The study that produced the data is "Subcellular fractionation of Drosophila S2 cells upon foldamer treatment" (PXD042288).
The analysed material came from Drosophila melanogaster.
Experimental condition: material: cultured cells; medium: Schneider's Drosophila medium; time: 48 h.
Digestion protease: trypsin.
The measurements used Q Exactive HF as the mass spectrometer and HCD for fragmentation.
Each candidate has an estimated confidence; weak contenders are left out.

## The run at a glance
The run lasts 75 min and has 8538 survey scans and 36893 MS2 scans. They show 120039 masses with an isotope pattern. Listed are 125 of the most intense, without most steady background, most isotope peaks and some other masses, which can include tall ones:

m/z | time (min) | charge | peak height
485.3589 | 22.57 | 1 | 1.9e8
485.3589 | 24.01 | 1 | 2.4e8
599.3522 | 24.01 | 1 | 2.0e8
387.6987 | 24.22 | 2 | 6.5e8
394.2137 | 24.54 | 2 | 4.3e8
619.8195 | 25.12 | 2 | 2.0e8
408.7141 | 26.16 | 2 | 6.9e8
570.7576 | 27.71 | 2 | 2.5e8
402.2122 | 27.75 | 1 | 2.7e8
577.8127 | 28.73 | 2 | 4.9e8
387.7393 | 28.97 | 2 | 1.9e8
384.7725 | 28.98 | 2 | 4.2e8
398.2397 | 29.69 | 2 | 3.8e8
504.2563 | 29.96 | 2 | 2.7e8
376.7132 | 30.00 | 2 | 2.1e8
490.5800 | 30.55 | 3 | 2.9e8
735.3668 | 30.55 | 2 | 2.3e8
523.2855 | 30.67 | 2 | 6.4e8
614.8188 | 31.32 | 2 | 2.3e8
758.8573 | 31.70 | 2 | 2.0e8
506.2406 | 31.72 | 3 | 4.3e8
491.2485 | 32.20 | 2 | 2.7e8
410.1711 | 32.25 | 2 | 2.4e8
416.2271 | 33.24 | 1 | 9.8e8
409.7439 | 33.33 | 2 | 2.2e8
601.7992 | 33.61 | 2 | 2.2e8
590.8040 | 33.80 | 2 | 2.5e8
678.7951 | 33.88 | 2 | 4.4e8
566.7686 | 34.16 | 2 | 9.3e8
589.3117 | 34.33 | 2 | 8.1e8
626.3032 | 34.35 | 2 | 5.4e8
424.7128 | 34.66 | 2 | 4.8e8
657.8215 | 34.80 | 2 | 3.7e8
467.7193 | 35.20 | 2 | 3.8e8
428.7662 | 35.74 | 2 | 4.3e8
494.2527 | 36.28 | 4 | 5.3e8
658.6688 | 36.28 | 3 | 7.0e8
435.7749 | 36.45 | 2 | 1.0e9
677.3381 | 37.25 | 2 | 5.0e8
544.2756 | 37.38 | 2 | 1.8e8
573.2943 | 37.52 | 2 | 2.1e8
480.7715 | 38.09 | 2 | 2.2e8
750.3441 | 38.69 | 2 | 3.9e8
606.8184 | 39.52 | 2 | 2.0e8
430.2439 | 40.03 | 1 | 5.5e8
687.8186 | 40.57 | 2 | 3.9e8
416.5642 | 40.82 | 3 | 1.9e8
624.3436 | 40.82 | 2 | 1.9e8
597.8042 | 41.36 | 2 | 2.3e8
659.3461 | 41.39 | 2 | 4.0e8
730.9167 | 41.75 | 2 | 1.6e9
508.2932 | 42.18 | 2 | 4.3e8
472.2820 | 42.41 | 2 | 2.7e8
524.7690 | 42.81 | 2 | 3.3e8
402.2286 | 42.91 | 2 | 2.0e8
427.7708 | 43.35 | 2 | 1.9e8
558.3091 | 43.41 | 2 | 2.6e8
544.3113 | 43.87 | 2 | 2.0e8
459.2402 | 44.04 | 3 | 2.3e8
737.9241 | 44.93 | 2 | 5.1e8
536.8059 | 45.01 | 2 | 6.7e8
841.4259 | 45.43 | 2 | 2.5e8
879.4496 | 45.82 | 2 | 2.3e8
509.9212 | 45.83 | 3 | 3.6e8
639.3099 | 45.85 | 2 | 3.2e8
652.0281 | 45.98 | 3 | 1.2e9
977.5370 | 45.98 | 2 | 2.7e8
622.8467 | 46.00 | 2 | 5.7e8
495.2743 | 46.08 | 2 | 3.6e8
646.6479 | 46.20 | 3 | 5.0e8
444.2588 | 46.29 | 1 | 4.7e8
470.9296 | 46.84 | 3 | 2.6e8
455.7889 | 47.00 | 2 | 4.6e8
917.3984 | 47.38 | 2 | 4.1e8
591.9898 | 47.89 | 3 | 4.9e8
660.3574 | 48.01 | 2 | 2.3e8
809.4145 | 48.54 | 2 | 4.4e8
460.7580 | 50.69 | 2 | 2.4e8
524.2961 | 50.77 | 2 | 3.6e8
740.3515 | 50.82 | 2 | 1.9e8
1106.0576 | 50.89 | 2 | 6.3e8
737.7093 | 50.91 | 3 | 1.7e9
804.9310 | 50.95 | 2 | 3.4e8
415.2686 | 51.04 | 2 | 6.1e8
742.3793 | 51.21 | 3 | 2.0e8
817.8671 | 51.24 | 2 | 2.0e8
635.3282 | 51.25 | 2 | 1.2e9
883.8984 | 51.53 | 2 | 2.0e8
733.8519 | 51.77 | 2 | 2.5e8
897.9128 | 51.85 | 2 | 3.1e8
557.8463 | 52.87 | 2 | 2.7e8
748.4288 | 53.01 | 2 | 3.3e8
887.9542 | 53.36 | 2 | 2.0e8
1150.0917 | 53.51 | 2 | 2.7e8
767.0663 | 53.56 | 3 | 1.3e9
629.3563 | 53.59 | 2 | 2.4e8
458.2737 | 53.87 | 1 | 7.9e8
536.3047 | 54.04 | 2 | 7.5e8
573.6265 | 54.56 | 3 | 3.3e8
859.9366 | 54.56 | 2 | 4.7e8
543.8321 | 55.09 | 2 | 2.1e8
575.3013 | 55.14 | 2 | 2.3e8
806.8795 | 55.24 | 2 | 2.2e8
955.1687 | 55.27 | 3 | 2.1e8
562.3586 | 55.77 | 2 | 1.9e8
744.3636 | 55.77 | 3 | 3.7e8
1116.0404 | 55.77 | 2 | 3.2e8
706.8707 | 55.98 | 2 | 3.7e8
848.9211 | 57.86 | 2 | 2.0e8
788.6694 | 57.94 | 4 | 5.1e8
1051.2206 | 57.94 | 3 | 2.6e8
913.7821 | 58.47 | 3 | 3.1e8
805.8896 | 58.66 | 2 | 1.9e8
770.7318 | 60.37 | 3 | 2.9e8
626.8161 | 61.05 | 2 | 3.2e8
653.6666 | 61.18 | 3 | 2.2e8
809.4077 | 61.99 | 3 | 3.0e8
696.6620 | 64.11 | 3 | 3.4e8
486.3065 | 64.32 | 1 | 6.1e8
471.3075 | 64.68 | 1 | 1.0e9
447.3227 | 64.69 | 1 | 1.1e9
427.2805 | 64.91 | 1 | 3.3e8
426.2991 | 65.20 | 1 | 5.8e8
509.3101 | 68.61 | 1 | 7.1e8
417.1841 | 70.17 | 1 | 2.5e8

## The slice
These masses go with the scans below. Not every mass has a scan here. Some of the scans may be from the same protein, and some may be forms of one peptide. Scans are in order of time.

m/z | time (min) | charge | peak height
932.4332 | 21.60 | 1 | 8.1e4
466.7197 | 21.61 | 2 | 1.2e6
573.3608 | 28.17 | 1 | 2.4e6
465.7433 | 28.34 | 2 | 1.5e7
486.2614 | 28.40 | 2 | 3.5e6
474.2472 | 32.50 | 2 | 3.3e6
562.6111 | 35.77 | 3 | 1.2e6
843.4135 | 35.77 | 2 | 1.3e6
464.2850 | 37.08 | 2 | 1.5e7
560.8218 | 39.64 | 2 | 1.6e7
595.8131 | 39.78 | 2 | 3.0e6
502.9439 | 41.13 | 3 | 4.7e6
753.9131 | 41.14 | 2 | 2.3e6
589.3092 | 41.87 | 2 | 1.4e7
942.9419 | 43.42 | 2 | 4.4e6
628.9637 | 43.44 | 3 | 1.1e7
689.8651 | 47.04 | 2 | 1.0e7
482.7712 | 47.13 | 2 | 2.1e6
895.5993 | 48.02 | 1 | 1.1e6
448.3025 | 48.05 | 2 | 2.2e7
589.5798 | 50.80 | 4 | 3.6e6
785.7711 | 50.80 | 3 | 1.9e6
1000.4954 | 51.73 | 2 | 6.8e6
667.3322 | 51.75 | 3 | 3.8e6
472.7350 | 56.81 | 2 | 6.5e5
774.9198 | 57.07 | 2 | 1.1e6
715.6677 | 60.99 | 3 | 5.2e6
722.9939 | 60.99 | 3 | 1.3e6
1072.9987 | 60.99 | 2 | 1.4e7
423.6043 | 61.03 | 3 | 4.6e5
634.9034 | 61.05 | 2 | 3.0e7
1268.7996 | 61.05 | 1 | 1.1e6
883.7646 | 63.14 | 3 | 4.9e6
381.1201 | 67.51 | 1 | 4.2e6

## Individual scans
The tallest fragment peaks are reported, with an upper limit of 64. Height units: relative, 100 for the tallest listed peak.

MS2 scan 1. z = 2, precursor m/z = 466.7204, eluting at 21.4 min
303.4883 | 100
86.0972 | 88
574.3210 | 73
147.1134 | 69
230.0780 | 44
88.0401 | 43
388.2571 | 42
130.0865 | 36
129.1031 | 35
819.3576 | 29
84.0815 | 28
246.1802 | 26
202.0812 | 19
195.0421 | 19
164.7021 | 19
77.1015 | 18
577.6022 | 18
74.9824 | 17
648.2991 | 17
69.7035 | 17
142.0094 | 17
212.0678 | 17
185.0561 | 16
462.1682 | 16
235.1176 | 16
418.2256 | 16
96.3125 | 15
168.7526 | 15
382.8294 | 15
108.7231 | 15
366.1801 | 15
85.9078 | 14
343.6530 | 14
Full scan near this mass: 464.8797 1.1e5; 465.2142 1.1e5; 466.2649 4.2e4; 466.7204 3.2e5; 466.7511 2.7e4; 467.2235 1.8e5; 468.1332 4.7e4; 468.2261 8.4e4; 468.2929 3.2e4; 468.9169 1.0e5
Best match: DNEGEAAVK, confident
Matched peaks: [(574.3210, "y6+"), (147.1134, "y1+"), (230.0780, "b2+"), (88.0401, "a1+"), (388.2571, "y4+"), (130.0865, "y1-NH3+"), (129.1031, "y1-H2O+"), (84.0815, "imm(K-NH3)"), (246.1802, "y2+"), (202.0812, "a2+"), (212.0678, "b2-H2O+")]

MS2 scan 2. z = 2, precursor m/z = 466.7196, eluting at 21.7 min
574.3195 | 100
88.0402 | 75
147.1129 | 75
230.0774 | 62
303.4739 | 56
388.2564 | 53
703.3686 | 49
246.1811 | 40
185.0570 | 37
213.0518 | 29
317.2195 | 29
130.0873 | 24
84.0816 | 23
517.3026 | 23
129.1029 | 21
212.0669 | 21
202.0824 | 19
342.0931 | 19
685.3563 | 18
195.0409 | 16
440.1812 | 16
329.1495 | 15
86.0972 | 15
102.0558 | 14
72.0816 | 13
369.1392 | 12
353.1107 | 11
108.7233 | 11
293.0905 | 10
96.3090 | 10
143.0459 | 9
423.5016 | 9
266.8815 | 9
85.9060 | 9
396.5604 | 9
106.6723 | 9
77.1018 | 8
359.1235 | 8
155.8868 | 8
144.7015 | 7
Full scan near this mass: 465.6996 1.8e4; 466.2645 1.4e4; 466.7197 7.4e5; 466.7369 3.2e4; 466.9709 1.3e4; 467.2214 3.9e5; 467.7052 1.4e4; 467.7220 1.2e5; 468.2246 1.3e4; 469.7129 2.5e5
The same precursor as scan 1 and at about the same time. The peaks in common include scan 1's b2+, y1+, y2+, y4+ and y6+.
Best match: DNEGEAAVK, confident
Matched peaks: [(574.3195, "y6+"), (88.0402, "a1+"), (147.1129, "y1+"), (230.0774, "b2+"), (388.2564, "y4+"), (703.3686, "y7+"), (246.1811, "y2+"), (213.0518, "b2-NH3+"), (317.2195, "y3+"), (130.0873, "y1-NH3+"), (84.0816, "imm(K-NH3)"), (517.3026, "y5+"), (129.1029, "y1-H2O+"), (212.0669, "b2-H2O+"), (202.0824, "a2+"), (342.0931, "b3-NH3+"), (685.3563, "y7-H2O+"), (102.0558, "imm(E)"), (72.0816, "imm(V)"), (359.1235, "b3+")]

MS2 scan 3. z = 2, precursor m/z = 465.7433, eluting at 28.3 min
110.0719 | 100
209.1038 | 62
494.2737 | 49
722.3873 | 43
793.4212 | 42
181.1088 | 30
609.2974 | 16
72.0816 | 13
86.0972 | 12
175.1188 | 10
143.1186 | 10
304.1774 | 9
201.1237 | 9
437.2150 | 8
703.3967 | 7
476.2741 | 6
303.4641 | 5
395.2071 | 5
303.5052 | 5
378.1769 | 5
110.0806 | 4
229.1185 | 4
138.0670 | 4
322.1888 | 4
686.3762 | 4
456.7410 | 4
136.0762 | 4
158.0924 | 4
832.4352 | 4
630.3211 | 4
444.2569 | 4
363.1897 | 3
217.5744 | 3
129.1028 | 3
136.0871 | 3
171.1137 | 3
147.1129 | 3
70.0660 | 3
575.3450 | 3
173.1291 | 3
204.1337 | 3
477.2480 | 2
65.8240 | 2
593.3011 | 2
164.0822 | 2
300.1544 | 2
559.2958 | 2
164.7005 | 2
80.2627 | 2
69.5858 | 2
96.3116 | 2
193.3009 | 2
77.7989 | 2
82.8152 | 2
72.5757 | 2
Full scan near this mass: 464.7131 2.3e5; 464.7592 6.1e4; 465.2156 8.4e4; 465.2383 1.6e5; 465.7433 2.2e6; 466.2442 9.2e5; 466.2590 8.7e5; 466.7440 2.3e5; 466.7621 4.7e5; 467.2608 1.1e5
Best match: HAIDVGYR, possible; else HALDVGYR, possible
Matched peaks (top candidate): [(110.0719, "imm(H)"), (209.1038, "b2+"), (494.2737, "y4+"), (722.3873, "y6+"), (793.4212, "y7+"), (181.1088, "a2+"), (609.2974, "y5+"), (72.0816, "imm(V)"), (86.0972, "imm(L/I)"), (175.1188, "y1+"), (304.1774, "b3-H2O+"), (437.2150, "b4+"), (395.2071, "y3+"), (378.1769, "y3-NH3+"), (322.1888, "b3+"), (456.7410, "p-H2O++"), (136.0762, "imm(Y)"), (158.0924, "y1-NH3+"), (477.2480, "y4-NH3+"), (593.3011, "b6+"), (300.1544, "internal AID")]
Apparently also in the isolation window: VEQVLSEK, charge 2, m/z 466.26; its peaks: y1+ 147.1129, b2+ 229.1185, y3+ 363.1897, y4+ 476.2741, y5+ 575.3450, y6+ 703.3967

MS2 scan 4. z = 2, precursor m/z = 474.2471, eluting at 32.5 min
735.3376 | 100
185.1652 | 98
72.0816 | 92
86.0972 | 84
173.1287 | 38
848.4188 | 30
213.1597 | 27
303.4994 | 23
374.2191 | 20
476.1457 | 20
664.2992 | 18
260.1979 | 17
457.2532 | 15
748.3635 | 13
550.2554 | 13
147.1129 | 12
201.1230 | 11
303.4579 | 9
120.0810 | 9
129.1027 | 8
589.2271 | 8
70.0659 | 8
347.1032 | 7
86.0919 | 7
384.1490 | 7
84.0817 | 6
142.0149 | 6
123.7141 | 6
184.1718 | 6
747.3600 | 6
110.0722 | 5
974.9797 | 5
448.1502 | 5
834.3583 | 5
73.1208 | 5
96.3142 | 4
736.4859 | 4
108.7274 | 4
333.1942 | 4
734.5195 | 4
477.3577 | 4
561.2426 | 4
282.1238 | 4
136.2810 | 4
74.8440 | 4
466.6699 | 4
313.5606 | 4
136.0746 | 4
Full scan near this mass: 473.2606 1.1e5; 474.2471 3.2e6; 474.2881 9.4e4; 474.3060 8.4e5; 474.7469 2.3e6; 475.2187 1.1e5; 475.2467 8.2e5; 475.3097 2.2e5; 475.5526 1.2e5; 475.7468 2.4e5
Best match: VLANC[+58.0055]EIK, probable
Matched peaks: [(735.3376, "y6+"), (185.1652, "a2+"), (72.0816, "imm(V)"), (86.0972, "imm(L/I)"), (848.4188, "y7+"), (213.1597, "b2+"), (476.1457, "internal ANC[+58.0055]E"), (664.2992, "y5+"), (260.1979, "y2+"), (550.2554, "y4+"), (147.1129, "y1+"), (129.1027, "y1-H2O+"), (347.1032, "internal ANC[+58.0055]"), (84.0817, "imm(K-NH3)")]

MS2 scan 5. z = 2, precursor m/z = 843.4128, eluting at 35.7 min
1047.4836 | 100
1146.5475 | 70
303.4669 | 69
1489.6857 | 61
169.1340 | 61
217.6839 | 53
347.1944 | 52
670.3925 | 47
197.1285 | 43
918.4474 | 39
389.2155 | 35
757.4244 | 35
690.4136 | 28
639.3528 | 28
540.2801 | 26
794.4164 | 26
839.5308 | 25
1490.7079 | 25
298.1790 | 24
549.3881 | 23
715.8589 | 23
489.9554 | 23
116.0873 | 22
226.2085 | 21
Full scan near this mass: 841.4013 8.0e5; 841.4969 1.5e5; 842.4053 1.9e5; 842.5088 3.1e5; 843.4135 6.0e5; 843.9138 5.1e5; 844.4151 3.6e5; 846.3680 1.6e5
Best match: PVTNQVEC[+58.0055]SPALNQK, probable
Matched peaks: [(1047.4836, "y9+"), (1146.5475, "y10+"), (1489.6857, "y13+"), (169.1340, "a2+"), (670.3925, "y6+"), (197.1285, "b2+"), (918.4474, "y8+"), (389.2155, "y3+"), (757.4244, "y7+"), (639.3528, "b6+"), (540.2801, "b5+"), (298.1790, "b3+")]

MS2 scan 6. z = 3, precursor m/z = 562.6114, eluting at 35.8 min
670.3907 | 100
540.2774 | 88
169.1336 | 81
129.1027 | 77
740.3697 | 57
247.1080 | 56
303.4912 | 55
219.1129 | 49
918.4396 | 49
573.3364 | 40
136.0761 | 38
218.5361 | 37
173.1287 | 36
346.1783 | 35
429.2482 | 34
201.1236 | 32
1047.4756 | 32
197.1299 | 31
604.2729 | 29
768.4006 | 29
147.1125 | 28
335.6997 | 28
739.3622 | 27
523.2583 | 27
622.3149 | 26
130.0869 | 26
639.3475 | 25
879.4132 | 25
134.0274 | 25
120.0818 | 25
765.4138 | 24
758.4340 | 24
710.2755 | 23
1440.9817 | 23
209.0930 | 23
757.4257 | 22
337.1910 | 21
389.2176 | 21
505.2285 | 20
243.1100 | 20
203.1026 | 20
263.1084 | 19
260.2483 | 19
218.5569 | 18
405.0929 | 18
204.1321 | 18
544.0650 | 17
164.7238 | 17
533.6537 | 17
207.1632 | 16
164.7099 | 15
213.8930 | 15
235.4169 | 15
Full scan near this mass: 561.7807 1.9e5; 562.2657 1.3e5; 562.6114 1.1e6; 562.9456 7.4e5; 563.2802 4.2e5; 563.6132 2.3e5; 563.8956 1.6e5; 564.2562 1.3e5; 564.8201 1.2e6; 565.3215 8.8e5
The same neutral mass as scan 5, in a different charge state and at about the same time. Shared peaks include scan 5's b2+, b5+, b6+, y3+, y6+, y7+, y8+ and y9+.
Best match: PVTNQVEC[+58.0055]SPALNQK, probable
Matched peaks: [(670.3907, "y6+"), (540.2774, "b5+"), (169.1336, "a2+"), (129.1027, "y1-H2O+"), (918.4396, "y8+"), (573.3364, "y5+"), (1047.4756, "y9+"), (197.1299, "b2+"), (768.4006, "b7+"), (147.1125, "y1+"), (335.6997, "y6++"), (523.2583, "b5-NH3+"), (622.3149, "b6-NH3+"), (130.0869, "y1-NH3+"), (639.3475, "b6+"), (757.4257, "y7+"), (389.2176, "y3+")]

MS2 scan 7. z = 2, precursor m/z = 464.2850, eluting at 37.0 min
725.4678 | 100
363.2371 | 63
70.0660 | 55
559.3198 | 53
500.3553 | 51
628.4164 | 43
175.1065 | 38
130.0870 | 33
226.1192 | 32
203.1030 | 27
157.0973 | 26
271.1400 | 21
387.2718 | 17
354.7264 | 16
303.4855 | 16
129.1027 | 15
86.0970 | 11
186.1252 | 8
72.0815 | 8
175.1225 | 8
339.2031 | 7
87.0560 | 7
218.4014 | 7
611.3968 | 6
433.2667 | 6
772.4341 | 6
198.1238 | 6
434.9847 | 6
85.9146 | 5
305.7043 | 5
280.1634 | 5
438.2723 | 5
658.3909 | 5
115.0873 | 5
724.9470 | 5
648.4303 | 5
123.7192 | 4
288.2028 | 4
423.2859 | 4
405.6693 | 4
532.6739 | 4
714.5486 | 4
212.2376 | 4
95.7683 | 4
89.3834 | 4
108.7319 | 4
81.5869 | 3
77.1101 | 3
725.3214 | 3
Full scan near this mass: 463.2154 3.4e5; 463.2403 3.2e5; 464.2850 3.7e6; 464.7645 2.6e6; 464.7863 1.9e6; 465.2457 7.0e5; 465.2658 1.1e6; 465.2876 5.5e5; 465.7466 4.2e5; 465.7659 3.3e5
Best match: TTPQIVLR, confident
Matched peaks: [(725.4678, "y6+"), (363.2371, "y6++"), (70.0660, "imm(P)"), (500.3553, "y4+"), (628.4164, "y5+"), (175.1065, "a2+"), (226.1192, "internal PQ"), (203.1030, "b2+"), (387.2718, "y3+"), (354.7264, "y6-NH3++"), (86.0970, "imm(L/I)"), (72.0815, "imm(V)"), (339.2031, "internal PQI"), (198.1238, "internal PQ-CO"), (438.2723, "internal PQIV"), (288.2028, "y2+")]

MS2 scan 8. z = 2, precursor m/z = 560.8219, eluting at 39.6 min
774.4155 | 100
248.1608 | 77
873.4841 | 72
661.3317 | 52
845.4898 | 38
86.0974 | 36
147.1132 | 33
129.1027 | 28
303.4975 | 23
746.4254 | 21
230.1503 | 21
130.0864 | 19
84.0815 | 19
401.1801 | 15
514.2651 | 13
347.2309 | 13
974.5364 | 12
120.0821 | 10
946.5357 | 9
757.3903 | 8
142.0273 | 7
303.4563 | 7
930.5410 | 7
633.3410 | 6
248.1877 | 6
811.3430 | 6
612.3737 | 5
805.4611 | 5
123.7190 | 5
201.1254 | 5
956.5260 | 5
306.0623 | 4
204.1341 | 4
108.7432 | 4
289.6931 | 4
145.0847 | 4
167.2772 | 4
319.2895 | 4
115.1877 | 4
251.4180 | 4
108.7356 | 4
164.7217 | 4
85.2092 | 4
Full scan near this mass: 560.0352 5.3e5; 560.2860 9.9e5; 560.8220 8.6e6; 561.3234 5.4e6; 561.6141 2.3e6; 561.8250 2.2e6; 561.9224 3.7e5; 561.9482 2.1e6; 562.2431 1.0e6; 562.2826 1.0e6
Best match: REDIFLVTK, confident
Matched peaks: [(774.4155, "b6+"), (248.1608, "y2+"), (873.4841, "b7+"), (661.3317, "b5+"), (845.4898, "a7+"), (86.0974, "imm(L/I)"), (147.1132, "y1+"), (129.1027, "y1-H2O+"), (746.4254, "a6+"), (230.1503, "y2-H2O+"), (130.0864, "y1-NH3+"), (84.0815, "imm(K-NH3)"), (401.1801, "b3+"), (514.2651, "b4+"), (347.2309, "y3+"), (974.5364, "b8+"), (120.0821, "imm(F)"), (946.5357, "y8-H2O+"), (757.3903, "b6-NH3+"), (633.3410, "a5+"), (201.1254, "internal VT"), (956.5260, "b8-H2O+")]

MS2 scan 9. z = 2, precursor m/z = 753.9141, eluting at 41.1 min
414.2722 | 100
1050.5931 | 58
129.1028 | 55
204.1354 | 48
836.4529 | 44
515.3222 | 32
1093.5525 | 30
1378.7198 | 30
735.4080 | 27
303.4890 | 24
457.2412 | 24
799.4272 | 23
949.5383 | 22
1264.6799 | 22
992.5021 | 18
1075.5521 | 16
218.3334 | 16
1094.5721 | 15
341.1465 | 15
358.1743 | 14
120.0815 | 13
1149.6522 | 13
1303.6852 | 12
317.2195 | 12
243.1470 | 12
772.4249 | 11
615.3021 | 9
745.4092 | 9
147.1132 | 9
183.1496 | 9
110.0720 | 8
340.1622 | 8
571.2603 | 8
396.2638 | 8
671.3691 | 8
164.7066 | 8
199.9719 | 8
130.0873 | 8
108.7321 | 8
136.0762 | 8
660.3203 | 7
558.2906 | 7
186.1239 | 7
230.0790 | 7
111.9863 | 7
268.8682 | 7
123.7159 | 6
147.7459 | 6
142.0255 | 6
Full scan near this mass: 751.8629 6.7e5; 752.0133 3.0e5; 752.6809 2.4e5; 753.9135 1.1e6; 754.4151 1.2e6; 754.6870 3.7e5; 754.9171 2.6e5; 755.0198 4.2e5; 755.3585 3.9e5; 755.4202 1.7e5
Best match: KNDVTLTGYTPLGK, confident
Matched peaks: [(414.2722, "y4+"), (1050.5931, "y10+"), (129.1028, "y1-H2O+"), (204.1354, "y2+"), (836.4529, "y8+"), (515.3222, "y5+"), (1093.5525, "b10+"), (1378.7198, "y13+"), (735.4080, "y7+"), (457.2412, "b4+"), (949.5383, "y9+"), (1264.6799, "y12+"), (992.5021, "b9+"), (1075.5521, "b10-H2O+"), (341.1465, "b3-NH3+"), (358.1743, "b3+"), (1149.6522, "y11+"), (1303.6852, "b12+"), (317.2195, "y3+"), (243.1470, "b2+"), (772.4249, "b7+"), (745.4092, "p-NH3++"), (147.1132, "y1+"), (340.1622, "b3-H2O+"), (396.2638, "y4-H2O+"), (671.3691, "b6+"), (130.0873, "y1-NH3+"), (136.0762, "imm(Y)"), (558.2906, "b5+"), (186.1239, "y2-H2O+"), (230.0790, "internal ND")]

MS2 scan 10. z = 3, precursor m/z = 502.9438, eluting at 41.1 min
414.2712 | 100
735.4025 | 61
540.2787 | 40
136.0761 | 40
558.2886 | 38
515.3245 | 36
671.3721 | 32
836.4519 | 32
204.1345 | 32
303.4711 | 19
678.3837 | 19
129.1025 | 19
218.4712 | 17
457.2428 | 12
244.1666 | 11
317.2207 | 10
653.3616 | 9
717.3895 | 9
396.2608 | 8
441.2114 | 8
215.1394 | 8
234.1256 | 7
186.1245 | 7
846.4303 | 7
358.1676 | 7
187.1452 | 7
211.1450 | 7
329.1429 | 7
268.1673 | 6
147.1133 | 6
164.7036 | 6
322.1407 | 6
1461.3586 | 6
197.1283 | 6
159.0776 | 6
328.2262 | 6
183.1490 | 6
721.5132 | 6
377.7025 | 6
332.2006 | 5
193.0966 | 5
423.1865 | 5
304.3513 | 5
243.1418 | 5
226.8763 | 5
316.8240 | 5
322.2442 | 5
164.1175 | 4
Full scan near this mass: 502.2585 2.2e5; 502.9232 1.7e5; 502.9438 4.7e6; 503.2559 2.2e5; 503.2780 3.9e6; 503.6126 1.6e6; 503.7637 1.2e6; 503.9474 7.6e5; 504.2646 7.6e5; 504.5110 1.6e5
The same neutral mass as scan 9, at another charge and at about the same time. Recurring here: scan 9's b6+, y1+, y2+, y3+, y4+, y5+, y7+ and y8+.
Best match: KNDVTLTGYTPLGK, confident
Matched peaks: [(414.2712, "y4+"), (735.4025, "y7+"), (540.2787, "b5-H2O+"), (136.0761, "imm(Y)"), (558.2886, "b5+"), (515.3245, "y5+"), (671.3721, "b6+"), (836.4519, "y8+"), (204.1345, "y2+"), (678.3837, "y6+"), (129.1025, "y1-H2O+"), (457.2428, "b4+"), (317.2207, "y3+"), (653.3616, "b6-H2O+"), (717.3895, "y7-H2O+"), (396.2608, "y4-H2O+"), (215.1394, "internal TL"), (186.1245, "y2-H2O+"), (358.1676, "b3+"), (187.1452, "internal TL-CO"), (211.1450, "internal PL"), (329.1429, "internal NDV"), (268.1673, "internal PLG"), (147.1133, "y1+"), (322.1407, "internal TGY"), (197.1283, "internal TL-H2O"), (159.0776, "internal TG"), (183.1490, "internal PL-CO"), (377.7025, "b7-H2O++"), (423.1865, "internal TGYT"), (243.1418, "b2+")]

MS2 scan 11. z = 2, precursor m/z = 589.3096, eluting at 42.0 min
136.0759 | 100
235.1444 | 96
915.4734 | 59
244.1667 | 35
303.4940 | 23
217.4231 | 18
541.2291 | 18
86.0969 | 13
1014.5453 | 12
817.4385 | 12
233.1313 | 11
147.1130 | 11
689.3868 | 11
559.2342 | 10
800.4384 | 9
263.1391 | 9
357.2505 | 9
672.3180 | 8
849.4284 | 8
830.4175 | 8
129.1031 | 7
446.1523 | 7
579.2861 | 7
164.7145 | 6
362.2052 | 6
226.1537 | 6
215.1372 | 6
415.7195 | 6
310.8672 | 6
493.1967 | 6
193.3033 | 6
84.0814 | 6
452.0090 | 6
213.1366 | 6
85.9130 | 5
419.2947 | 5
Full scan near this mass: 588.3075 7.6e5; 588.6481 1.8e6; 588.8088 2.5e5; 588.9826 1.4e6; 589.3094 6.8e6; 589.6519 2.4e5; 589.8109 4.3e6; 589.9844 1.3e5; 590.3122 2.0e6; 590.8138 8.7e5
Best match: YVDDNTLLPK, confident
Matched peaks: [(136.0759, "imm(Y)"), (235.1444, "a2+"), (915.4734, "y8+"), (244.1667, "y2+"), (86.0969, "imm(L/I)"), (1014.5453, "y9+"), (147.1130, "y1+"), (800.4384, "y7+"), (263.1391, "b2+"), (357.2505, "y3+"), (129.1031, "y1-H2O+"), (446.1523, "internal DDNT"), (226.1537, "y2-H2O+"), (215.1372, "internal TL"), (493.1967, "b4+"), (84.0814, "imm(K-NH3)")]

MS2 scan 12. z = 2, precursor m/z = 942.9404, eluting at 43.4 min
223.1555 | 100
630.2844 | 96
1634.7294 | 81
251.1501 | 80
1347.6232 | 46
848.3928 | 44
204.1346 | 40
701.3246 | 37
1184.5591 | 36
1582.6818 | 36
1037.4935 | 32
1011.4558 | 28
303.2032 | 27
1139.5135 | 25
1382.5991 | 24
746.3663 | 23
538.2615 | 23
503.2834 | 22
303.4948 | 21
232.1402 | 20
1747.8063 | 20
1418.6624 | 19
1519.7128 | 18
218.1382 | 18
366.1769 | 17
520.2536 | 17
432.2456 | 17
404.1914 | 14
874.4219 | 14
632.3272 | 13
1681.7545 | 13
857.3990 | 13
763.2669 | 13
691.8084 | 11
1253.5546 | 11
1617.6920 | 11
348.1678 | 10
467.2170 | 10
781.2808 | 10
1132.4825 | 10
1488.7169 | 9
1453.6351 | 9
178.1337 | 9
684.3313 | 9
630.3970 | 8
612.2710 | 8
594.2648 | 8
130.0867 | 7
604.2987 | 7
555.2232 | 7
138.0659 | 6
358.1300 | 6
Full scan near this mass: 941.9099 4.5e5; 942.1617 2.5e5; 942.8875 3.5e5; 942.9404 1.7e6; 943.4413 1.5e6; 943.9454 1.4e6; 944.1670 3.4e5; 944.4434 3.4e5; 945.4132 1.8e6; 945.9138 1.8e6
Best match: HIDTAYFYQNEAEVGK, confident
Matched peaks: [(223.1555, "a2+"), (1634.7294, "y14+"), (251.1501, "b2+"), (1347.6232, "y11+"), (848.3928, "b7+"), (204.1346, "y2+"), (701.3246, "b6+"), (1184.5591, "y10+"), (1582.6818, "b13+"), (1037.4935, "y9+"), (1011.4558, "b8+"), (303.2032, "y3+"), (1139.5135, "b9+"), (1382.5991, "b11+"), (746.3663, "y7+"), (538.2615, "b5+"), (503.2834, "y5+"), (1747.8063, "y15+"), (1418.6624, "y12+"), (1519.7128, "y13+"), (366.1769, "b3+"), (520.2536, "b5-H2O+"), (432.2456, "y4+"), (874.4219, "y8+"), (632.3272, "y6+"), (1681.7545, "b14+"), (857.3990, "y8-NH3+"), (691.8084, "b11++"), (1253.5546, "b10+"), (1617.6920, "y14-NH3+"), (348.1678, "b3-H2O+"), (1453.6351, "b12+"), (130.0867, "y1-NH3+")]

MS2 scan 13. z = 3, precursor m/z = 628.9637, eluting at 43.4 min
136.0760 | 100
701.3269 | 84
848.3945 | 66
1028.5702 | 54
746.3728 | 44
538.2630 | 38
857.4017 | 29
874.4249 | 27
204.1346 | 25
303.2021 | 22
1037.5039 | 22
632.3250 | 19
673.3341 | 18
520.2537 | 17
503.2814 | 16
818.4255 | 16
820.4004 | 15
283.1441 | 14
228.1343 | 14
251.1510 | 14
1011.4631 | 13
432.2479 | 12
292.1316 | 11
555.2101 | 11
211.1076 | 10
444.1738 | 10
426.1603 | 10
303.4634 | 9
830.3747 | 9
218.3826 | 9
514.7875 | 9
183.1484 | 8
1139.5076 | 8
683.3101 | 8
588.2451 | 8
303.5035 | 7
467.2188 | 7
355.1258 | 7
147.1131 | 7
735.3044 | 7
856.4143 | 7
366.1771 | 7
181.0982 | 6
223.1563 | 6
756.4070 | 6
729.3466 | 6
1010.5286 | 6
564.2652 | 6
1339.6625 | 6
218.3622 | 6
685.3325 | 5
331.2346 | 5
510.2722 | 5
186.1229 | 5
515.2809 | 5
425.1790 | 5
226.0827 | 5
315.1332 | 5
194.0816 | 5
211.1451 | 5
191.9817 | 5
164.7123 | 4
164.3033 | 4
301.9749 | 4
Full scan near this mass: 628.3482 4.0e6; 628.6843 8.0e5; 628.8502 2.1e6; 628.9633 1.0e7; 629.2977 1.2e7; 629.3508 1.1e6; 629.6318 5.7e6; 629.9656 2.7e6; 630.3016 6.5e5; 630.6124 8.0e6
The same neutral mass as scan 12, in a different charge state and at about the same time. The peaks in common include scan 12's y2+, y3+, y4+, y5+, y6+, y7+, y8+ and y9+.
Best match: HIDTAYFYQNEAEVGK, confident
Matched peaks: [(136.0760, "imm(Y)"), (701.3269, "b6+"), (848.3945, "b7+"), (746.3728, "y7+"), (538.2630, "b5+"), (857.4017, "y8-NH3+"), (874.4249, "y8+"), (204.1346, "y2+"), (303.2021, "y3+"), (1037.5039, "y9+"), (632.3250, "y6+"), (673.3341, "a6+"), (520.2537, "b5-H2O+"), (503.2814, "y5+"), (820.4004, "a7+"), (251.1510, "b2+"), (1011.4631, "b8+"), (432.2479, "y4+"), (292.1316, "internal YQ"), (444.1738, "internal NEAE"), (830.3747, "b7-H2O+"), (1139.5076, "b9+"), (683.3101, "b6-H2O+"), (467.2188, "b4+"), (147.1131, "y1+"), (856.4143, "y8-H2O+"), (366.1771, "b3+"), (223.1563, "a2+"), (729.3466, "y7-NH3+"), (186.1229, "y2-H2O+"), (315.1332, "internal NEA")]

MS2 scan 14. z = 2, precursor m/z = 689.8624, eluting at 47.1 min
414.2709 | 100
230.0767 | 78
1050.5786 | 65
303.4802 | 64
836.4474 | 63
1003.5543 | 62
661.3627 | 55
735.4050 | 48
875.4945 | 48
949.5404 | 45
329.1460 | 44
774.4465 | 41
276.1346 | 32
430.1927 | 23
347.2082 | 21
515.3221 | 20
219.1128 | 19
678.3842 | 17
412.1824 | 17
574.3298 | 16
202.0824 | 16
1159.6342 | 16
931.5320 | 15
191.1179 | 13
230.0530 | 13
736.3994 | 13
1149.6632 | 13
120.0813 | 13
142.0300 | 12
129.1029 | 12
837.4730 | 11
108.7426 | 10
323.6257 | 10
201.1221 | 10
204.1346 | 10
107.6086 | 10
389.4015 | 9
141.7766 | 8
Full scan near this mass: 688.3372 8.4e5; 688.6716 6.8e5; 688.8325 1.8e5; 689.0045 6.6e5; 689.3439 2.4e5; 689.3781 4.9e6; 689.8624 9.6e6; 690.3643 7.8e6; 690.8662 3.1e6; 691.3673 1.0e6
Compared with scan 10, the neutral mass is about 128.10 Da lighter. The peaks in common include scan 10's y2+, y4+, y5+, y6+, y7+ and y8+. Moved by the same mass: that scan's b4+ to 329.1460 (b3+ here), b5+ to 430.1927 (b4+ here).
Best match: NDVTLTGYTPLGK, confident
Matched peaks: [(414.2709, "y4+"), (230.0767, "b2+"), (1050.5786, "y10+"), (836.4474, "y8+"), (661.3627, "y6-NH3+"), (735.4050, "y7+"), (949.5404, "y9+"), (329.1460, "b3+"), (430.1927, "b4+"), (515.3221, "y5+"), (678.3842, "y6+"), (412.1824, "b4-H2O+"), (202.0824, "a2+"), (931.5320, "y9-H2O+"), (1149.6632, "y11+"), (129.1029, "y1-H2O+"), (201.1221, "internal VT"), (204.1346, "y2+")]

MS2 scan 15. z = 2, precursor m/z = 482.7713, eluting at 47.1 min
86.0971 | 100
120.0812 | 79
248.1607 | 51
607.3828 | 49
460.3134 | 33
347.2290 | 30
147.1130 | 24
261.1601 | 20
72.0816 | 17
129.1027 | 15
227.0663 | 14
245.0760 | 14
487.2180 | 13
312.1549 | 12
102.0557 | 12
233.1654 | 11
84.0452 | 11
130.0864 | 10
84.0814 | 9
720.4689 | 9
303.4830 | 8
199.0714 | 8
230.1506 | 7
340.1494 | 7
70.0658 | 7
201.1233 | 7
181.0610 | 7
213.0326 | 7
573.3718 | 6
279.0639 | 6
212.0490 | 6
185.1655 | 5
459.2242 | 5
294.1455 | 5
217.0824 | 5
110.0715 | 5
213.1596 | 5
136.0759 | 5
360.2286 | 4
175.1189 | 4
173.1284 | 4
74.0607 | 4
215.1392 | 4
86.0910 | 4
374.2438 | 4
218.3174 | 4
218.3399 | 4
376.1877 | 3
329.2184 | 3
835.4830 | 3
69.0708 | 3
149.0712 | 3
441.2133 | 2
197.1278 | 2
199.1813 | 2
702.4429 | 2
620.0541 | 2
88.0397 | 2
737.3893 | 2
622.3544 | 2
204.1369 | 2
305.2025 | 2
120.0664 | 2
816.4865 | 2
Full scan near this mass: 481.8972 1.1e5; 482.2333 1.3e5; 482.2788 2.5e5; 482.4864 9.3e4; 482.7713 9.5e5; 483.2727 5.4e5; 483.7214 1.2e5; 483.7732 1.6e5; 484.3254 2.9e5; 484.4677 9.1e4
Relative to scan 8, this peptide measures about 156.10 Da lighter. Shared peaks include that scan's y1+, y2+ and y3+. Moved by the same mass: scan 8's b3+ to 245.0760 (b2+ here).
Best match: EDIFLVTK, confident
Matched peaks: [(86.0971, "imm(L/I)"), (120.0812, "imm(F)"), (248.1607, "y2+"), (607.3828, "y5+"), (460.3134, "y4+"), (347.2290, "y3+"), (147.1130, "y1+"), (261.1601, "internal IF"), (72.0816, "imm(V)"), (129.1027, "y1-H2O+"), (227.0663, "b2-H2O+"), (245.0760, "b2+"), (487.2180, "b4-H2O+"), (102.0557, "a1+"), (233.1654, "internal IF-CO"), (84.0452, "imm(E-H2O)"), (130.0864, "y1-NH3+"), (84.0814, "imm(K-NH3)"), (720.4689, "y6+"), (230.1506, "y2-H2O+"), (340.1494, "b3-H2O+"), (201.1233, "internal VT"), (185.1655, "internal LV-CO"), (217.0824, "a2+"), (213.1596, "internal LV"), (360.2286, "internal FLV"), (173.1284, "internal VT-CO"), (74.0607, "imm(T)"), (374.2438, "internal IFL"), (376.1877, "internal DIF"), (329.2184, "y3-H2O+"), (88.0397, "imm(D)")]

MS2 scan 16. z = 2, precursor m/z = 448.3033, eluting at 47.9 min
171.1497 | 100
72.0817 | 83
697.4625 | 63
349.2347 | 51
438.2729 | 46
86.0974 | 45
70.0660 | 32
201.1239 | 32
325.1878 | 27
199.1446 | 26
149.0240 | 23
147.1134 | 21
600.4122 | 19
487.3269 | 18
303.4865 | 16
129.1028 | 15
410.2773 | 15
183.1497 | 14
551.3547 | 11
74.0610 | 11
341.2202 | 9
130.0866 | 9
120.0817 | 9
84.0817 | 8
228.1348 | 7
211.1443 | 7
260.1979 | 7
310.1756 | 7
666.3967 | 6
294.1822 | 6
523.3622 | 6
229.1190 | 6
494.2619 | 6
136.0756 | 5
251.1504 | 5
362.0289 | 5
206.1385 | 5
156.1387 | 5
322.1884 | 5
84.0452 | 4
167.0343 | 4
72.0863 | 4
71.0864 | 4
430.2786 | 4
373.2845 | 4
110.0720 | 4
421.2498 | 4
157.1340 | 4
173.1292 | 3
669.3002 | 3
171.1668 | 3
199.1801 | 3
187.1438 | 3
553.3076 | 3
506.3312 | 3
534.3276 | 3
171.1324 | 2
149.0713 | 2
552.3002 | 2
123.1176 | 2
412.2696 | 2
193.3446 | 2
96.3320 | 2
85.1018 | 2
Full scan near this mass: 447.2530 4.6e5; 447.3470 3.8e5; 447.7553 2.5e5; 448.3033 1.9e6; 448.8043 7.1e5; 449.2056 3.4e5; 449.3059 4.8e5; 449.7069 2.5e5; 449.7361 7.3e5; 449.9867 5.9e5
Best match: VVPLNLIK, confident
Matched peaks: [(171.1497, "a2+"), (72.0817, "imm(V)"), (697.4625, "y6+"), (349.2347, "y6++"), (438.2729, "internal PLNL"), (86.0974, "imm(L/I)"), (70.0660, "imm(P)"), (325.1878, "internal PLN"), (199.1446, "b2+"), (147.1134, "y1+"), (600.4122, "y5+"), (487.3269, "y4+"), (129.1028, "y1-H2O+"), (183.1497, "internal PL-CO"), (551.3547, "internal PLNLI"), (341.2202, "internal LNL"), (130.0866, "y1-NH3+"), (84.0817, "imm(K-NH3)"), (228.1348, "internal LN"), (211.1443, "internal PL"), (260.1979, "y2+"), (373.2845, "y3+")]

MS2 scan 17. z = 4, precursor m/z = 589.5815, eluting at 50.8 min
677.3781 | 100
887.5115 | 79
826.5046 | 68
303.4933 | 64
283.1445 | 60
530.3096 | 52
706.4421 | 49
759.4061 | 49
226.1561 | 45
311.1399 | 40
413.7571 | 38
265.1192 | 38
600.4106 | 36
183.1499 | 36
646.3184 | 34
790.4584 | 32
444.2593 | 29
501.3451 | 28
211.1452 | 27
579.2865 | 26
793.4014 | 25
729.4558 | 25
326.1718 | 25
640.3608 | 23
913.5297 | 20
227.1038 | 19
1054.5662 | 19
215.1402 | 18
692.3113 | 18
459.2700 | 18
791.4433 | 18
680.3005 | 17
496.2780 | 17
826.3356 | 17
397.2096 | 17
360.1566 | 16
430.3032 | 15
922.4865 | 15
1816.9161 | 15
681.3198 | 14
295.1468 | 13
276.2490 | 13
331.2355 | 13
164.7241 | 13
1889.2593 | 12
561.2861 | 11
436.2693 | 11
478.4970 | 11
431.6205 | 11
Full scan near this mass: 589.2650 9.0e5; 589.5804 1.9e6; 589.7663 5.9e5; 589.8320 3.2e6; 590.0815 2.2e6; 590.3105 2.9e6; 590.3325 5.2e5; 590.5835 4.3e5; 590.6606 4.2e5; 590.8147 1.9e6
Best match: PKPDIQKPDFIYSPEVAVIAK, probable
Matched peaks: [(887.5115, "b8-NH3+"), (826.5046, "y8+"), (226.1561, "b2+"), (413.7571, "y8++"), (600.4106, "y6+"), (790.4584, "b7-NH3+"), (444.2593, "b8-NH3++"), (501.3451, "y5+"), (729.4558, "y7+"), (326.1718, "internal PDI"), (640.3608, "b11++"), (913.5297, "y9+"), (496.2780, "internal PEVAV"), (397.2096, "internal PEVA"), (360.1566, "internal PDF"), (430.3032, "y4+"), (331.2355, "y3+")]

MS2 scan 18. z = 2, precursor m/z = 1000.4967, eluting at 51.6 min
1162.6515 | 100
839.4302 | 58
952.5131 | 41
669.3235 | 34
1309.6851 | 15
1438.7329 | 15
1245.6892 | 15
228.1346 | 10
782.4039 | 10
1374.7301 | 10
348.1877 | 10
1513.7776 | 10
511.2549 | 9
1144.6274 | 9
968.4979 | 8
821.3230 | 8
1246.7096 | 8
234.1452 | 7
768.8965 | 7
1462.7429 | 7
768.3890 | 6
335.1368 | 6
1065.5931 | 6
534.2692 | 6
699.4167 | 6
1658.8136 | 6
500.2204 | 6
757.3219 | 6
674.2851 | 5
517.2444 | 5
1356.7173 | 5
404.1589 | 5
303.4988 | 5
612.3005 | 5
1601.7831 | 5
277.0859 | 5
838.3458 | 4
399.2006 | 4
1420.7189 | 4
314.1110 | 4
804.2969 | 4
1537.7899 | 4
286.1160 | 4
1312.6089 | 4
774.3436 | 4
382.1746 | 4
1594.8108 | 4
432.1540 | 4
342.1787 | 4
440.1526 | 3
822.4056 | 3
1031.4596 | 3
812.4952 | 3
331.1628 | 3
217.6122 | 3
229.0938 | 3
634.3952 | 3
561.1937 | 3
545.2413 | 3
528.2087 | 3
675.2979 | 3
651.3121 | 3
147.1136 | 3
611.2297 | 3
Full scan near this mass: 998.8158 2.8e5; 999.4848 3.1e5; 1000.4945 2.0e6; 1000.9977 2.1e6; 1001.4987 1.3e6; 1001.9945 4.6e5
Best match: LNNGYEM[+15.9949]PILGLGTYNSK, confident
Matched peaks: [(1162.6515, "y11+"), (839.4302, "y8+"), (952.5131, "y9+"), (669.3235, "y6+"), (1309.6851, "y12+"), (1438.7329, "y13+"), (1245.6892, "y12-CH4SO+"), (228.1346, "b2+"), (782.4039, "y7+"), (1374.7301, "y13-CH4SO+"), (348.1877, "y3+"), (511.2549, "y4+"), (1144.6274, "y11-H2O+"), (968.4979, "p-CH4SO++"), (821.3230, "b7-NH3+"), (234.1452, "y2+"), (335.1368, "internal NGY"), (1065.5931, "y10+"), (1658.8136, "y15+"), (674.2851, "b6-NH3+"), (612.3005, "y5+"), (1601.7831, "y14+"), (277.0859, "internal EM[+15.9949]"), (838.3458, "b7+"), (399.2006, "b4+"), (1420.7189, "y13-H2O+"), (1537.7899, "y14-CH4SO+"), (286.1160, "internal NNG"), (774.3436, "b7-CH4SO+"), (382.1746, "b4-NH3+"), (1594.8108, "y15-CH4SO+"), (342.1787, "b3+"), (440.1526, "internal YEM[+15.9949]"), (822.4056, "y8-NH3+"), (1031.4596, "b9-NH3+"), (331.1628, "y3-NH3+"), (229.0938, "internal NN"), (545.2413, "b5-NH3+"), (651.3121, "y6-H2O+"), (147.1136, "y1+")]

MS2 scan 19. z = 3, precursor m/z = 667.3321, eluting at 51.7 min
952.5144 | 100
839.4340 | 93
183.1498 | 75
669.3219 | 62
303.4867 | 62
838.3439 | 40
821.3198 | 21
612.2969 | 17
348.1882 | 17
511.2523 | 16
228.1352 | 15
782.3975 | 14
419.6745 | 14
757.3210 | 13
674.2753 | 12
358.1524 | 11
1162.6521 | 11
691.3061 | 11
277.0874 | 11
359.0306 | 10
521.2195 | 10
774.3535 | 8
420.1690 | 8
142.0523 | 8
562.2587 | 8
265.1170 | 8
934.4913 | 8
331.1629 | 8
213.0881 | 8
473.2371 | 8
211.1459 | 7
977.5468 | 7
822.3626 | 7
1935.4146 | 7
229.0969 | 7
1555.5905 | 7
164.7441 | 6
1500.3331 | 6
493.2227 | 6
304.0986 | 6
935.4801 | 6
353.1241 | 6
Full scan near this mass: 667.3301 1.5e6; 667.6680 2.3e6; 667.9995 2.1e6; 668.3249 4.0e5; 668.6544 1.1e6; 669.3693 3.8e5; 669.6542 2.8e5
The same neutral mass as scan 18, in a different charge state and at about the same time. The peaks in common include that scan's y3+, y4+, y5+, y6+, y7+, y8+, y9+ and y11+.
Best match: LNNGYEM[+15.9949]PILGLGTYNSK, confident
Matched peaks: [(952.5144, "y9+"), (839.4340, "y8+"), (183.1498, "internal PI-CO"), (669.3219, "y6+"), (838.3439, "b7+"), (821.3198, "b7-NH3+"), (612.2969, "y5+"), (348.1882, "y3+"), (511.2523, "y4+"), (228.1352, "b2+"), (782.3975, "y7+"), (674.2753, "b6-NH3+"), (1162.6521, "y11+"), (691.3061, "b6+"), (277.0874, "internal EM[+15.9949]"), (562.2587, "b5+"), (265.1170, "internal TY"), (934.4913, "y9-H2O+"), (331.1629, "y3-NH3+"), (211.1459, "internal PI"), (935.4801, "y9-NH3+")]

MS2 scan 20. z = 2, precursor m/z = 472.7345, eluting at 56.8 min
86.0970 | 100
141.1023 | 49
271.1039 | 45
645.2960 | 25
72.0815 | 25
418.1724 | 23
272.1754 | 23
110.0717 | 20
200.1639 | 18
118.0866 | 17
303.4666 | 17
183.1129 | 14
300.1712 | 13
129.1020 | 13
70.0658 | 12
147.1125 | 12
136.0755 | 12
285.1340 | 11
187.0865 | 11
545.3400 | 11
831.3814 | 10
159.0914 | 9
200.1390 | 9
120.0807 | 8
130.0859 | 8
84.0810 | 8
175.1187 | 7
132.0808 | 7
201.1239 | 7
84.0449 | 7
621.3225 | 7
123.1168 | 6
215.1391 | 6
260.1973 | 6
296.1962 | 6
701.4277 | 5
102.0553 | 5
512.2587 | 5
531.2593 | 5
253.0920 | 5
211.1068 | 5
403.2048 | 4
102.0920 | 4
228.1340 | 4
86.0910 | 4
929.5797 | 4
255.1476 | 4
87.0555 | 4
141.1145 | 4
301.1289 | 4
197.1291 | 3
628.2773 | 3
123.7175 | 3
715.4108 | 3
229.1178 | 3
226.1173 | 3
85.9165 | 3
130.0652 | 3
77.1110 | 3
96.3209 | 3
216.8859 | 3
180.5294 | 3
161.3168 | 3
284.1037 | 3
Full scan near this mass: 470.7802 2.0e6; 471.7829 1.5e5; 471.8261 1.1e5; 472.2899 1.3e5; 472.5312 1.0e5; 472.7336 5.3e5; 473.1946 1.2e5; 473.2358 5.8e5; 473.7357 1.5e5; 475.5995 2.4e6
Best match: LWNIFHD, confident
Matched peaks: [(86.0970, "imm(L/I)"), (271.1039, "y2+"), (645.2960, "y5+"), (418.1724, "y3+"), (272.1754, "a2+"), (110.0717, "imm(H)"), (300.1712, "b2+"), (285.1340, "internal FH"), (831.3814, "y6+"), (159.0914, "imm(W)"), (200.1390, "internal NI-CO"), (120.0807, "imm(F)"), (512.2587, "internal NIFH"), (531.2593, "y4+"), (253.0920, "y2-H2O+"), (228.1340, "internal NI"), (87.0555, "imm(N)"), (301.1289, "internal WN"), (628.2773, "y5-NH3+")]

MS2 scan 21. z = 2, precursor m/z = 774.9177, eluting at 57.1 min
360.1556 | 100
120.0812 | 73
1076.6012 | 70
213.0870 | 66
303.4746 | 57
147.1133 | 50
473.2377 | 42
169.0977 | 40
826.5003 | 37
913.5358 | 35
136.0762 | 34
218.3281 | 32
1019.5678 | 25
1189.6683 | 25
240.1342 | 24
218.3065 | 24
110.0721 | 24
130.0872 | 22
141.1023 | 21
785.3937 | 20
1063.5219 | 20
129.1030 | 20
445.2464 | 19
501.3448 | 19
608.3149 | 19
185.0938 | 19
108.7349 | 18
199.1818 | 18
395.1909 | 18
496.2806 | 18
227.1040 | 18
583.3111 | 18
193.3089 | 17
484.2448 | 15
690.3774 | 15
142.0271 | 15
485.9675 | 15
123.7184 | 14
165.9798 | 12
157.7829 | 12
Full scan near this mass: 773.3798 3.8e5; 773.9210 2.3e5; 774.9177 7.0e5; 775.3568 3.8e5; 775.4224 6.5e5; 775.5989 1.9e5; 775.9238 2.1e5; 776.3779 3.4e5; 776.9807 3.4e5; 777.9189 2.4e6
Against scan 17, the neutral mass is about 806.48 Da lighter. Shared peaks include that scan's y5+, y8+ and y9+.
Best match: PDFIYSPEVAVIAK, confident
Matched peaks: [(360.1556, "b3+"), (120.0812, "imm(F)"), (1076.6012, "y10+"), (213.0870, "b2+"), (147.1133, "y1+"), (473.2377, "b4+"), (826.5003, "y8+"), (913.5358, "y9+"), (136.0762, "imm(Y)"), (1189.6683, "y11+"), (130.0872, "y1-NH3+"), (129.1030, "y1-H2O+"), (445.2464, "a4+"), (501.3448, "y5+"), (185.0938, "a2+"), (496.2806, "internal PEVAV"), (227.1040, "internal PE")]

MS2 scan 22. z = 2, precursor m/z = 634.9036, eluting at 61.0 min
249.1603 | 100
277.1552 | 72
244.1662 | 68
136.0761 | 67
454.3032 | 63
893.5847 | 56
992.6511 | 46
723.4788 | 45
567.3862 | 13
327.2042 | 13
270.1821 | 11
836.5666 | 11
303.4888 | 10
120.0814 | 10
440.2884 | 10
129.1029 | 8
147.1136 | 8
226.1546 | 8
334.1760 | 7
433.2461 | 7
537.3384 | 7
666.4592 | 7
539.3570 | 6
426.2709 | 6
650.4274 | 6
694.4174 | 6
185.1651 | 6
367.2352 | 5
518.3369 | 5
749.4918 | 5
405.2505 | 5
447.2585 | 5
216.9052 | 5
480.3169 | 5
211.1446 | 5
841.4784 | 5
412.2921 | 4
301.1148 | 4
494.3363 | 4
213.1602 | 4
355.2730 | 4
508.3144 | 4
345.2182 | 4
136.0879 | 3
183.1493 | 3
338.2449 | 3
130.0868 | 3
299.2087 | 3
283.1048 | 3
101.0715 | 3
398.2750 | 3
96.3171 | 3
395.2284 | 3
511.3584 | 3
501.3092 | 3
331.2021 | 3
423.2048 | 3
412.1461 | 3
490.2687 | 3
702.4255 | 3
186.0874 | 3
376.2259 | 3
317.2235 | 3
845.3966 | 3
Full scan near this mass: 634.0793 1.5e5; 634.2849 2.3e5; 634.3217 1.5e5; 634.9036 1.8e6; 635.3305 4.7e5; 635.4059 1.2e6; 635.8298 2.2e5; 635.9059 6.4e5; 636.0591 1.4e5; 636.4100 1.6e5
Best match: YLVGLGVIPIPK, confident
Matched peaks: [(249.1603, "a2+"), (277.1552, "b2+"), (244.1662, "y2+"), (136.0761, "imm(Y)"), (454.3032, "y4+"), (893.5847, "y9+"), (992.6511, "y10+"), (723.4788, "y7+"), (567.3862, "y5+"), (327.2042, "internal VGLG"), (270.1821, "internal LVG"), (836.5666, "y8+"), (129.1029, "y1-H2O+"), (147.1136, "y1+"), (226.1546, "y2-H2O+"), (433.2461, "b4+"), (666.4592, "y6+"), (185.1651, "internal LV-CO"), (367.2352, "internal GVIP"), (405.2505, "a4+"), (211.1446, "internal IP"), (213.1602, "internal LV"), (183.1493, "internal IP-CO"), (130.0868, "y1-NH3+"), (702.4255, "b7+"), (376.2259, "b3+")]
Apparently also in the isolation window: QDGQFSVLFTK, charge 2, m/z 635.33; its peaks: b3+ 301.1148, y3+ 395.2284, y4+ 508.3144, y6+ 694.4174

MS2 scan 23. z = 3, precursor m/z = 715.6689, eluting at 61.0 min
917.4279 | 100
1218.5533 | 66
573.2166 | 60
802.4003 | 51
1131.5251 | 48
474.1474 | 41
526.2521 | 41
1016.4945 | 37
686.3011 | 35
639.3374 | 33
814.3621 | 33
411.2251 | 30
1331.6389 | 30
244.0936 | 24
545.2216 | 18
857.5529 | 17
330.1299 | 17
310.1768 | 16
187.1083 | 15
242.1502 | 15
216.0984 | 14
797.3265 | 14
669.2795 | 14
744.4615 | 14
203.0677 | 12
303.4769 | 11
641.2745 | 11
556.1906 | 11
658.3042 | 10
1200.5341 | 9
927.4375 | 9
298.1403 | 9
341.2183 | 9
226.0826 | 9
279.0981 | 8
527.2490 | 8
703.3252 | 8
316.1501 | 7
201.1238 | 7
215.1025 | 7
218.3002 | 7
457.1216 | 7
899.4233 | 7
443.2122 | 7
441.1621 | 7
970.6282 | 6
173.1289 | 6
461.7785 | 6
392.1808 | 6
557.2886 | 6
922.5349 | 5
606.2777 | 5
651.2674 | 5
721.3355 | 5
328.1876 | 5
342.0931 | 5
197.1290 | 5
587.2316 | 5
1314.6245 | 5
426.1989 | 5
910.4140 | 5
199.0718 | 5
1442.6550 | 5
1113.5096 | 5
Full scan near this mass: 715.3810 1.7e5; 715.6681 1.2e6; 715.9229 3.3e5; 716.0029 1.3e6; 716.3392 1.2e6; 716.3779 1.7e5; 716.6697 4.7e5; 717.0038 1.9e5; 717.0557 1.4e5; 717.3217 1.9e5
Best match: NEDDVLQLSDVDYLDTYK, confident
Matched peaks: [(917.4279, "y7+"), (1218.5533, "y10+"), (573.2166, "b5+"), (802.4003, "y6+"), (1131.5251, "y9+"), (474.1474, "b4+"), (526.2521, "y4+"), (1016.4945, "y8+"), (686.3011, "b6+"), (639.3374, "y5+"), (814.3621, "b7+"), (411.2251, "y3+"), (1331.6389, "y11+"), (244.0936, "b2+"), (545.2216, "a5+"), (330.1299, "internal DDV"), (310.1768, "y2+"), (187.1083, "internal DV-CO"), (242.1502, "internal LQ"), (216.0984, "a2+"), (797.3265, "b7-NH3+"), (669.2795, "b6-NH3+"), (203.0677, "internal SD"), (556.1906, "b5-NH3+"), (658.3042, "a6+"), (1200.5341, "y10-H2O+"), (927.4375, "b8+"), (298.1403, "internal LSD-H2O"), (341.2183, "internal VLQ"), (226.0826, "b2-H2O+"), (279.0981, "internal DY"), (316.1501, "internal LSD"), (201.1238, "internal LS"), (215.1025, "internal DV"), (457.1216, "b4-NH3+"), (899.4233, "y7-H2O+"), (443.2122, "internal DDVL"), (173.1289, "internal LS-CO"), (392.1808, "internal DYL"), (328.1876, "internal DVL"), (342.0931, "b3-NH3+"), (1314.6245, "y11-NH3+"), (910.4140, "b8-NH3+"), (1113.5096, "y9-H2O+")]

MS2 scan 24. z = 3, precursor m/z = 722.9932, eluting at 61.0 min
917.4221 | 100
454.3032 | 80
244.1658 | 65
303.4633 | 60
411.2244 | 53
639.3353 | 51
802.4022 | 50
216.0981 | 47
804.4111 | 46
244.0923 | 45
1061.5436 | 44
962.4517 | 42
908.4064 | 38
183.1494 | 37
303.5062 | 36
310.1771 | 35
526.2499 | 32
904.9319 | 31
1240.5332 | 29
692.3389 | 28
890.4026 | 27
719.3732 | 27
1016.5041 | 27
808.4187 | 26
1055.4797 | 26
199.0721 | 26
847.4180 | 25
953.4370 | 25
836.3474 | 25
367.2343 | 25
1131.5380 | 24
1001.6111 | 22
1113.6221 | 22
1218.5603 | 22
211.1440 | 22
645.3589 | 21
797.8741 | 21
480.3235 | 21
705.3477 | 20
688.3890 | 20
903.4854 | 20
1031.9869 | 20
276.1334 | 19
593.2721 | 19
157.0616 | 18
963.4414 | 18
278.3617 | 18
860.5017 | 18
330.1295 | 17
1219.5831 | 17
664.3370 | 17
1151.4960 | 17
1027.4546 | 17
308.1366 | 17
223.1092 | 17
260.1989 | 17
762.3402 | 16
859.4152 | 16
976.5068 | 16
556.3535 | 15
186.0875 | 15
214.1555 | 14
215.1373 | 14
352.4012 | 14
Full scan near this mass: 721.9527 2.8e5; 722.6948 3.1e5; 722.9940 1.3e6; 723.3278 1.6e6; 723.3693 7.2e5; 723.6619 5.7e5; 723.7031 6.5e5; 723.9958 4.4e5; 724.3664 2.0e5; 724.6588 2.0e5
Best match: unknown

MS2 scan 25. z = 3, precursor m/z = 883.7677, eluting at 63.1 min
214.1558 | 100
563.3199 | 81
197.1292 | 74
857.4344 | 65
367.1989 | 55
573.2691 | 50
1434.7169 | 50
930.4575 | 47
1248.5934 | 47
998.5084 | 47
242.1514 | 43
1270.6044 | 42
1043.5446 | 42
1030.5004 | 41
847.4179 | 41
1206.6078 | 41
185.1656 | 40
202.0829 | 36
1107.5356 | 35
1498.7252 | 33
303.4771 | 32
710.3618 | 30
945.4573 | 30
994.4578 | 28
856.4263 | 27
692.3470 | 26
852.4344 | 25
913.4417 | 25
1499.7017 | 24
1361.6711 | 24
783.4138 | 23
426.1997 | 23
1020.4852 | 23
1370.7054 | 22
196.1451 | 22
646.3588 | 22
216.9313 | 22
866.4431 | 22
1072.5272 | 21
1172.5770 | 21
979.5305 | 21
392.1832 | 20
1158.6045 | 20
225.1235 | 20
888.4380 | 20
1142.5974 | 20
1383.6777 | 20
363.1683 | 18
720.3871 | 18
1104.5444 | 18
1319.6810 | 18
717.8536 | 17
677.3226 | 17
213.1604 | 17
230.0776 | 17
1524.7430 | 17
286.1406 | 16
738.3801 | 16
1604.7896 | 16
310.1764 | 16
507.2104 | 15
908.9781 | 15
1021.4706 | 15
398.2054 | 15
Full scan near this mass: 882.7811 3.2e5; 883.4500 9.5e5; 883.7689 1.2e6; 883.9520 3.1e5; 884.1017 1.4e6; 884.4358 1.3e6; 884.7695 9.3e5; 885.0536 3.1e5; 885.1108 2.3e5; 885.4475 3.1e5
Best match: QLSNFGLDYIDLYLM[+15.9949]HM[+15.9949]PVGYK, probable
Matched peaks: [(214.1558, "a2+"), (563.3199, "y5+"), (197.1292, "internal PV"), (857.4344, "b8-H2O+"), (367.1989, "y3+"), (573.2691, "b5-NH3+"), (1434.7169, "y12-CH4SO+"), (930.4575, "y8-CH4SO+"), (1248.5934, "b11-H2O+"), (998.5084, "y17-CH4SO++"), (242.1514, "b2+"), (1270.6044, "y10+"), (1043.5446, "y9-CH4SO+"), (1030.5004, "y17++"), (847.4179, "y7+"), (1206.6078, "y10-CH4SO+"), (202.0829, "internal SN"), (1107.5356, "y9+"), (1498.7252, "y12+"), (710.3618, "y6+"), (945.4573, "y15++"), (994.4578, "y8+"), (692.3470, "y11++"), (1361.6711, "b12-H2O+"), (783.4138, "y7-CH4SO+"), (426.1997, "b4-NH3+"), (1020.4852, "b9-H2O+"), (646.3588, "y6-CH4SO+"), (392.1832, "internal LDY"), (225.1235, "b2-NH3+"), (1383.6777, "y11+"), (1319.6810, "y11-CH4SO+"), (1524.7430, "b13-H2O+"), (286.1406, "internal GLD"), (310.1764, "y2+"), (507.2104, "internal DYID"), (1021.4706, "b9-NH3+")]

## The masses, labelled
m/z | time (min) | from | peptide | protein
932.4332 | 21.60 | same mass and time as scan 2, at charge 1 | DNEGEAAVK | Ar2
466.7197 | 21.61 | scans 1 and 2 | DNEGEAAVK | Ar2
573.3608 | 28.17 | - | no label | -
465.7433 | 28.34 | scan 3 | HAIDVGYR (I or L uncertain) | Ar2
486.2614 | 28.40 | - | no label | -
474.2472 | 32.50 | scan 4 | VLANC[+58.0055]EIK | Ar2
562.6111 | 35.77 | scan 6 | PVTNQVEC[+58.0055]SPALNQK | Ar2
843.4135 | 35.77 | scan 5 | PVTNQVEC[+58.0055]SPALNQK | Ar2
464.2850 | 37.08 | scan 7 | TTPQIVLR | Ar2
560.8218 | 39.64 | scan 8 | REDIFLVTK | Ar2
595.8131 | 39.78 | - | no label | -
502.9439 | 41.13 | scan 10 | KNDVTLTGYTPLGK | Ar2
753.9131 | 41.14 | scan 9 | KNDVTLTGYTPLGK | Ar2
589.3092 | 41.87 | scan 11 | YVDDNTLLPK | Ar2
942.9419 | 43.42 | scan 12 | HIDTAYFYQNEAEVGK | Ar2
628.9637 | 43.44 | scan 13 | HIDTAYFYQNEAEVGK | Ar2
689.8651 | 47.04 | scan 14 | NDVTLTGYTPLGK | Ar2
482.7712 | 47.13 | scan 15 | EDIFLVTK | Ar2
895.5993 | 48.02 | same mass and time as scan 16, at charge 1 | VVPLNLIK | Ar2
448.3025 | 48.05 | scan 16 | VVPLNLIK | Ar2
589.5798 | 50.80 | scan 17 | PKPDIQKPDFIYSPEVAVIAK | Ar2
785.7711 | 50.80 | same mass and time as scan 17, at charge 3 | PKPDIQKPDFIYSPEVAVIAK | Ar2
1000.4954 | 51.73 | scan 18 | LNNGYEM[+15.9949]PILGLGTYNSK | Ar2
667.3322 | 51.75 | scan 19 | LNNGYEM[+15.9949]PILGLGTYNSK | Ar2
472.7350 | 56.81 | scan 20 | LWNIFHD | Ar2
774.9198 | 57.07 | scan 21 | PDFIYSPEVAVIAK | Ar2
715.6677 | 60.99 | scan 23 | NEDDVLQLSDVDYLDTYK | Ar2
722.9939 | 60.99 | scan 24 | no label | -
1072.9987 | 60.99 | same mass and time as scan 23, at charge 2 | NEDDVLQLSDVDYLDTYK | Ar2
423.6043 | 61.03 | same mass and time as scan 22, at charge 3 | YLVGLGVIPIPK | Ar2
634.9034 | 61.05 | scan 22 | YLVGLGVIPIPK | Ar2
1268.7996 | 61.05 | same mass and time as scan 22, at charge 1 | YLVGLGVIPIPK | Ar2
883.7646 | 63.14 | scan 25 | QLSNFGLDYIDLYLM[+15.9949]HM[+15.9949]PVGYK | Ar2
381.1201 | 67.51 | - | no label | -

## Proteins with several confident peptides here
- Scans 1, 2, 3, 4, 5, 6, 7, 8, 9, 10, 11, 12, 13, 14, 15, 16, 17, 18, 19, 20, 21, 22, 23 and 25: 19 peptides of Uncharacterized protein, isoform A (Ar2, Q9VTY2). These scans cover residues 9-59, 72-87, 98-147, 174-196, 204-238, 243-262 and 297-304 of its 317 residues.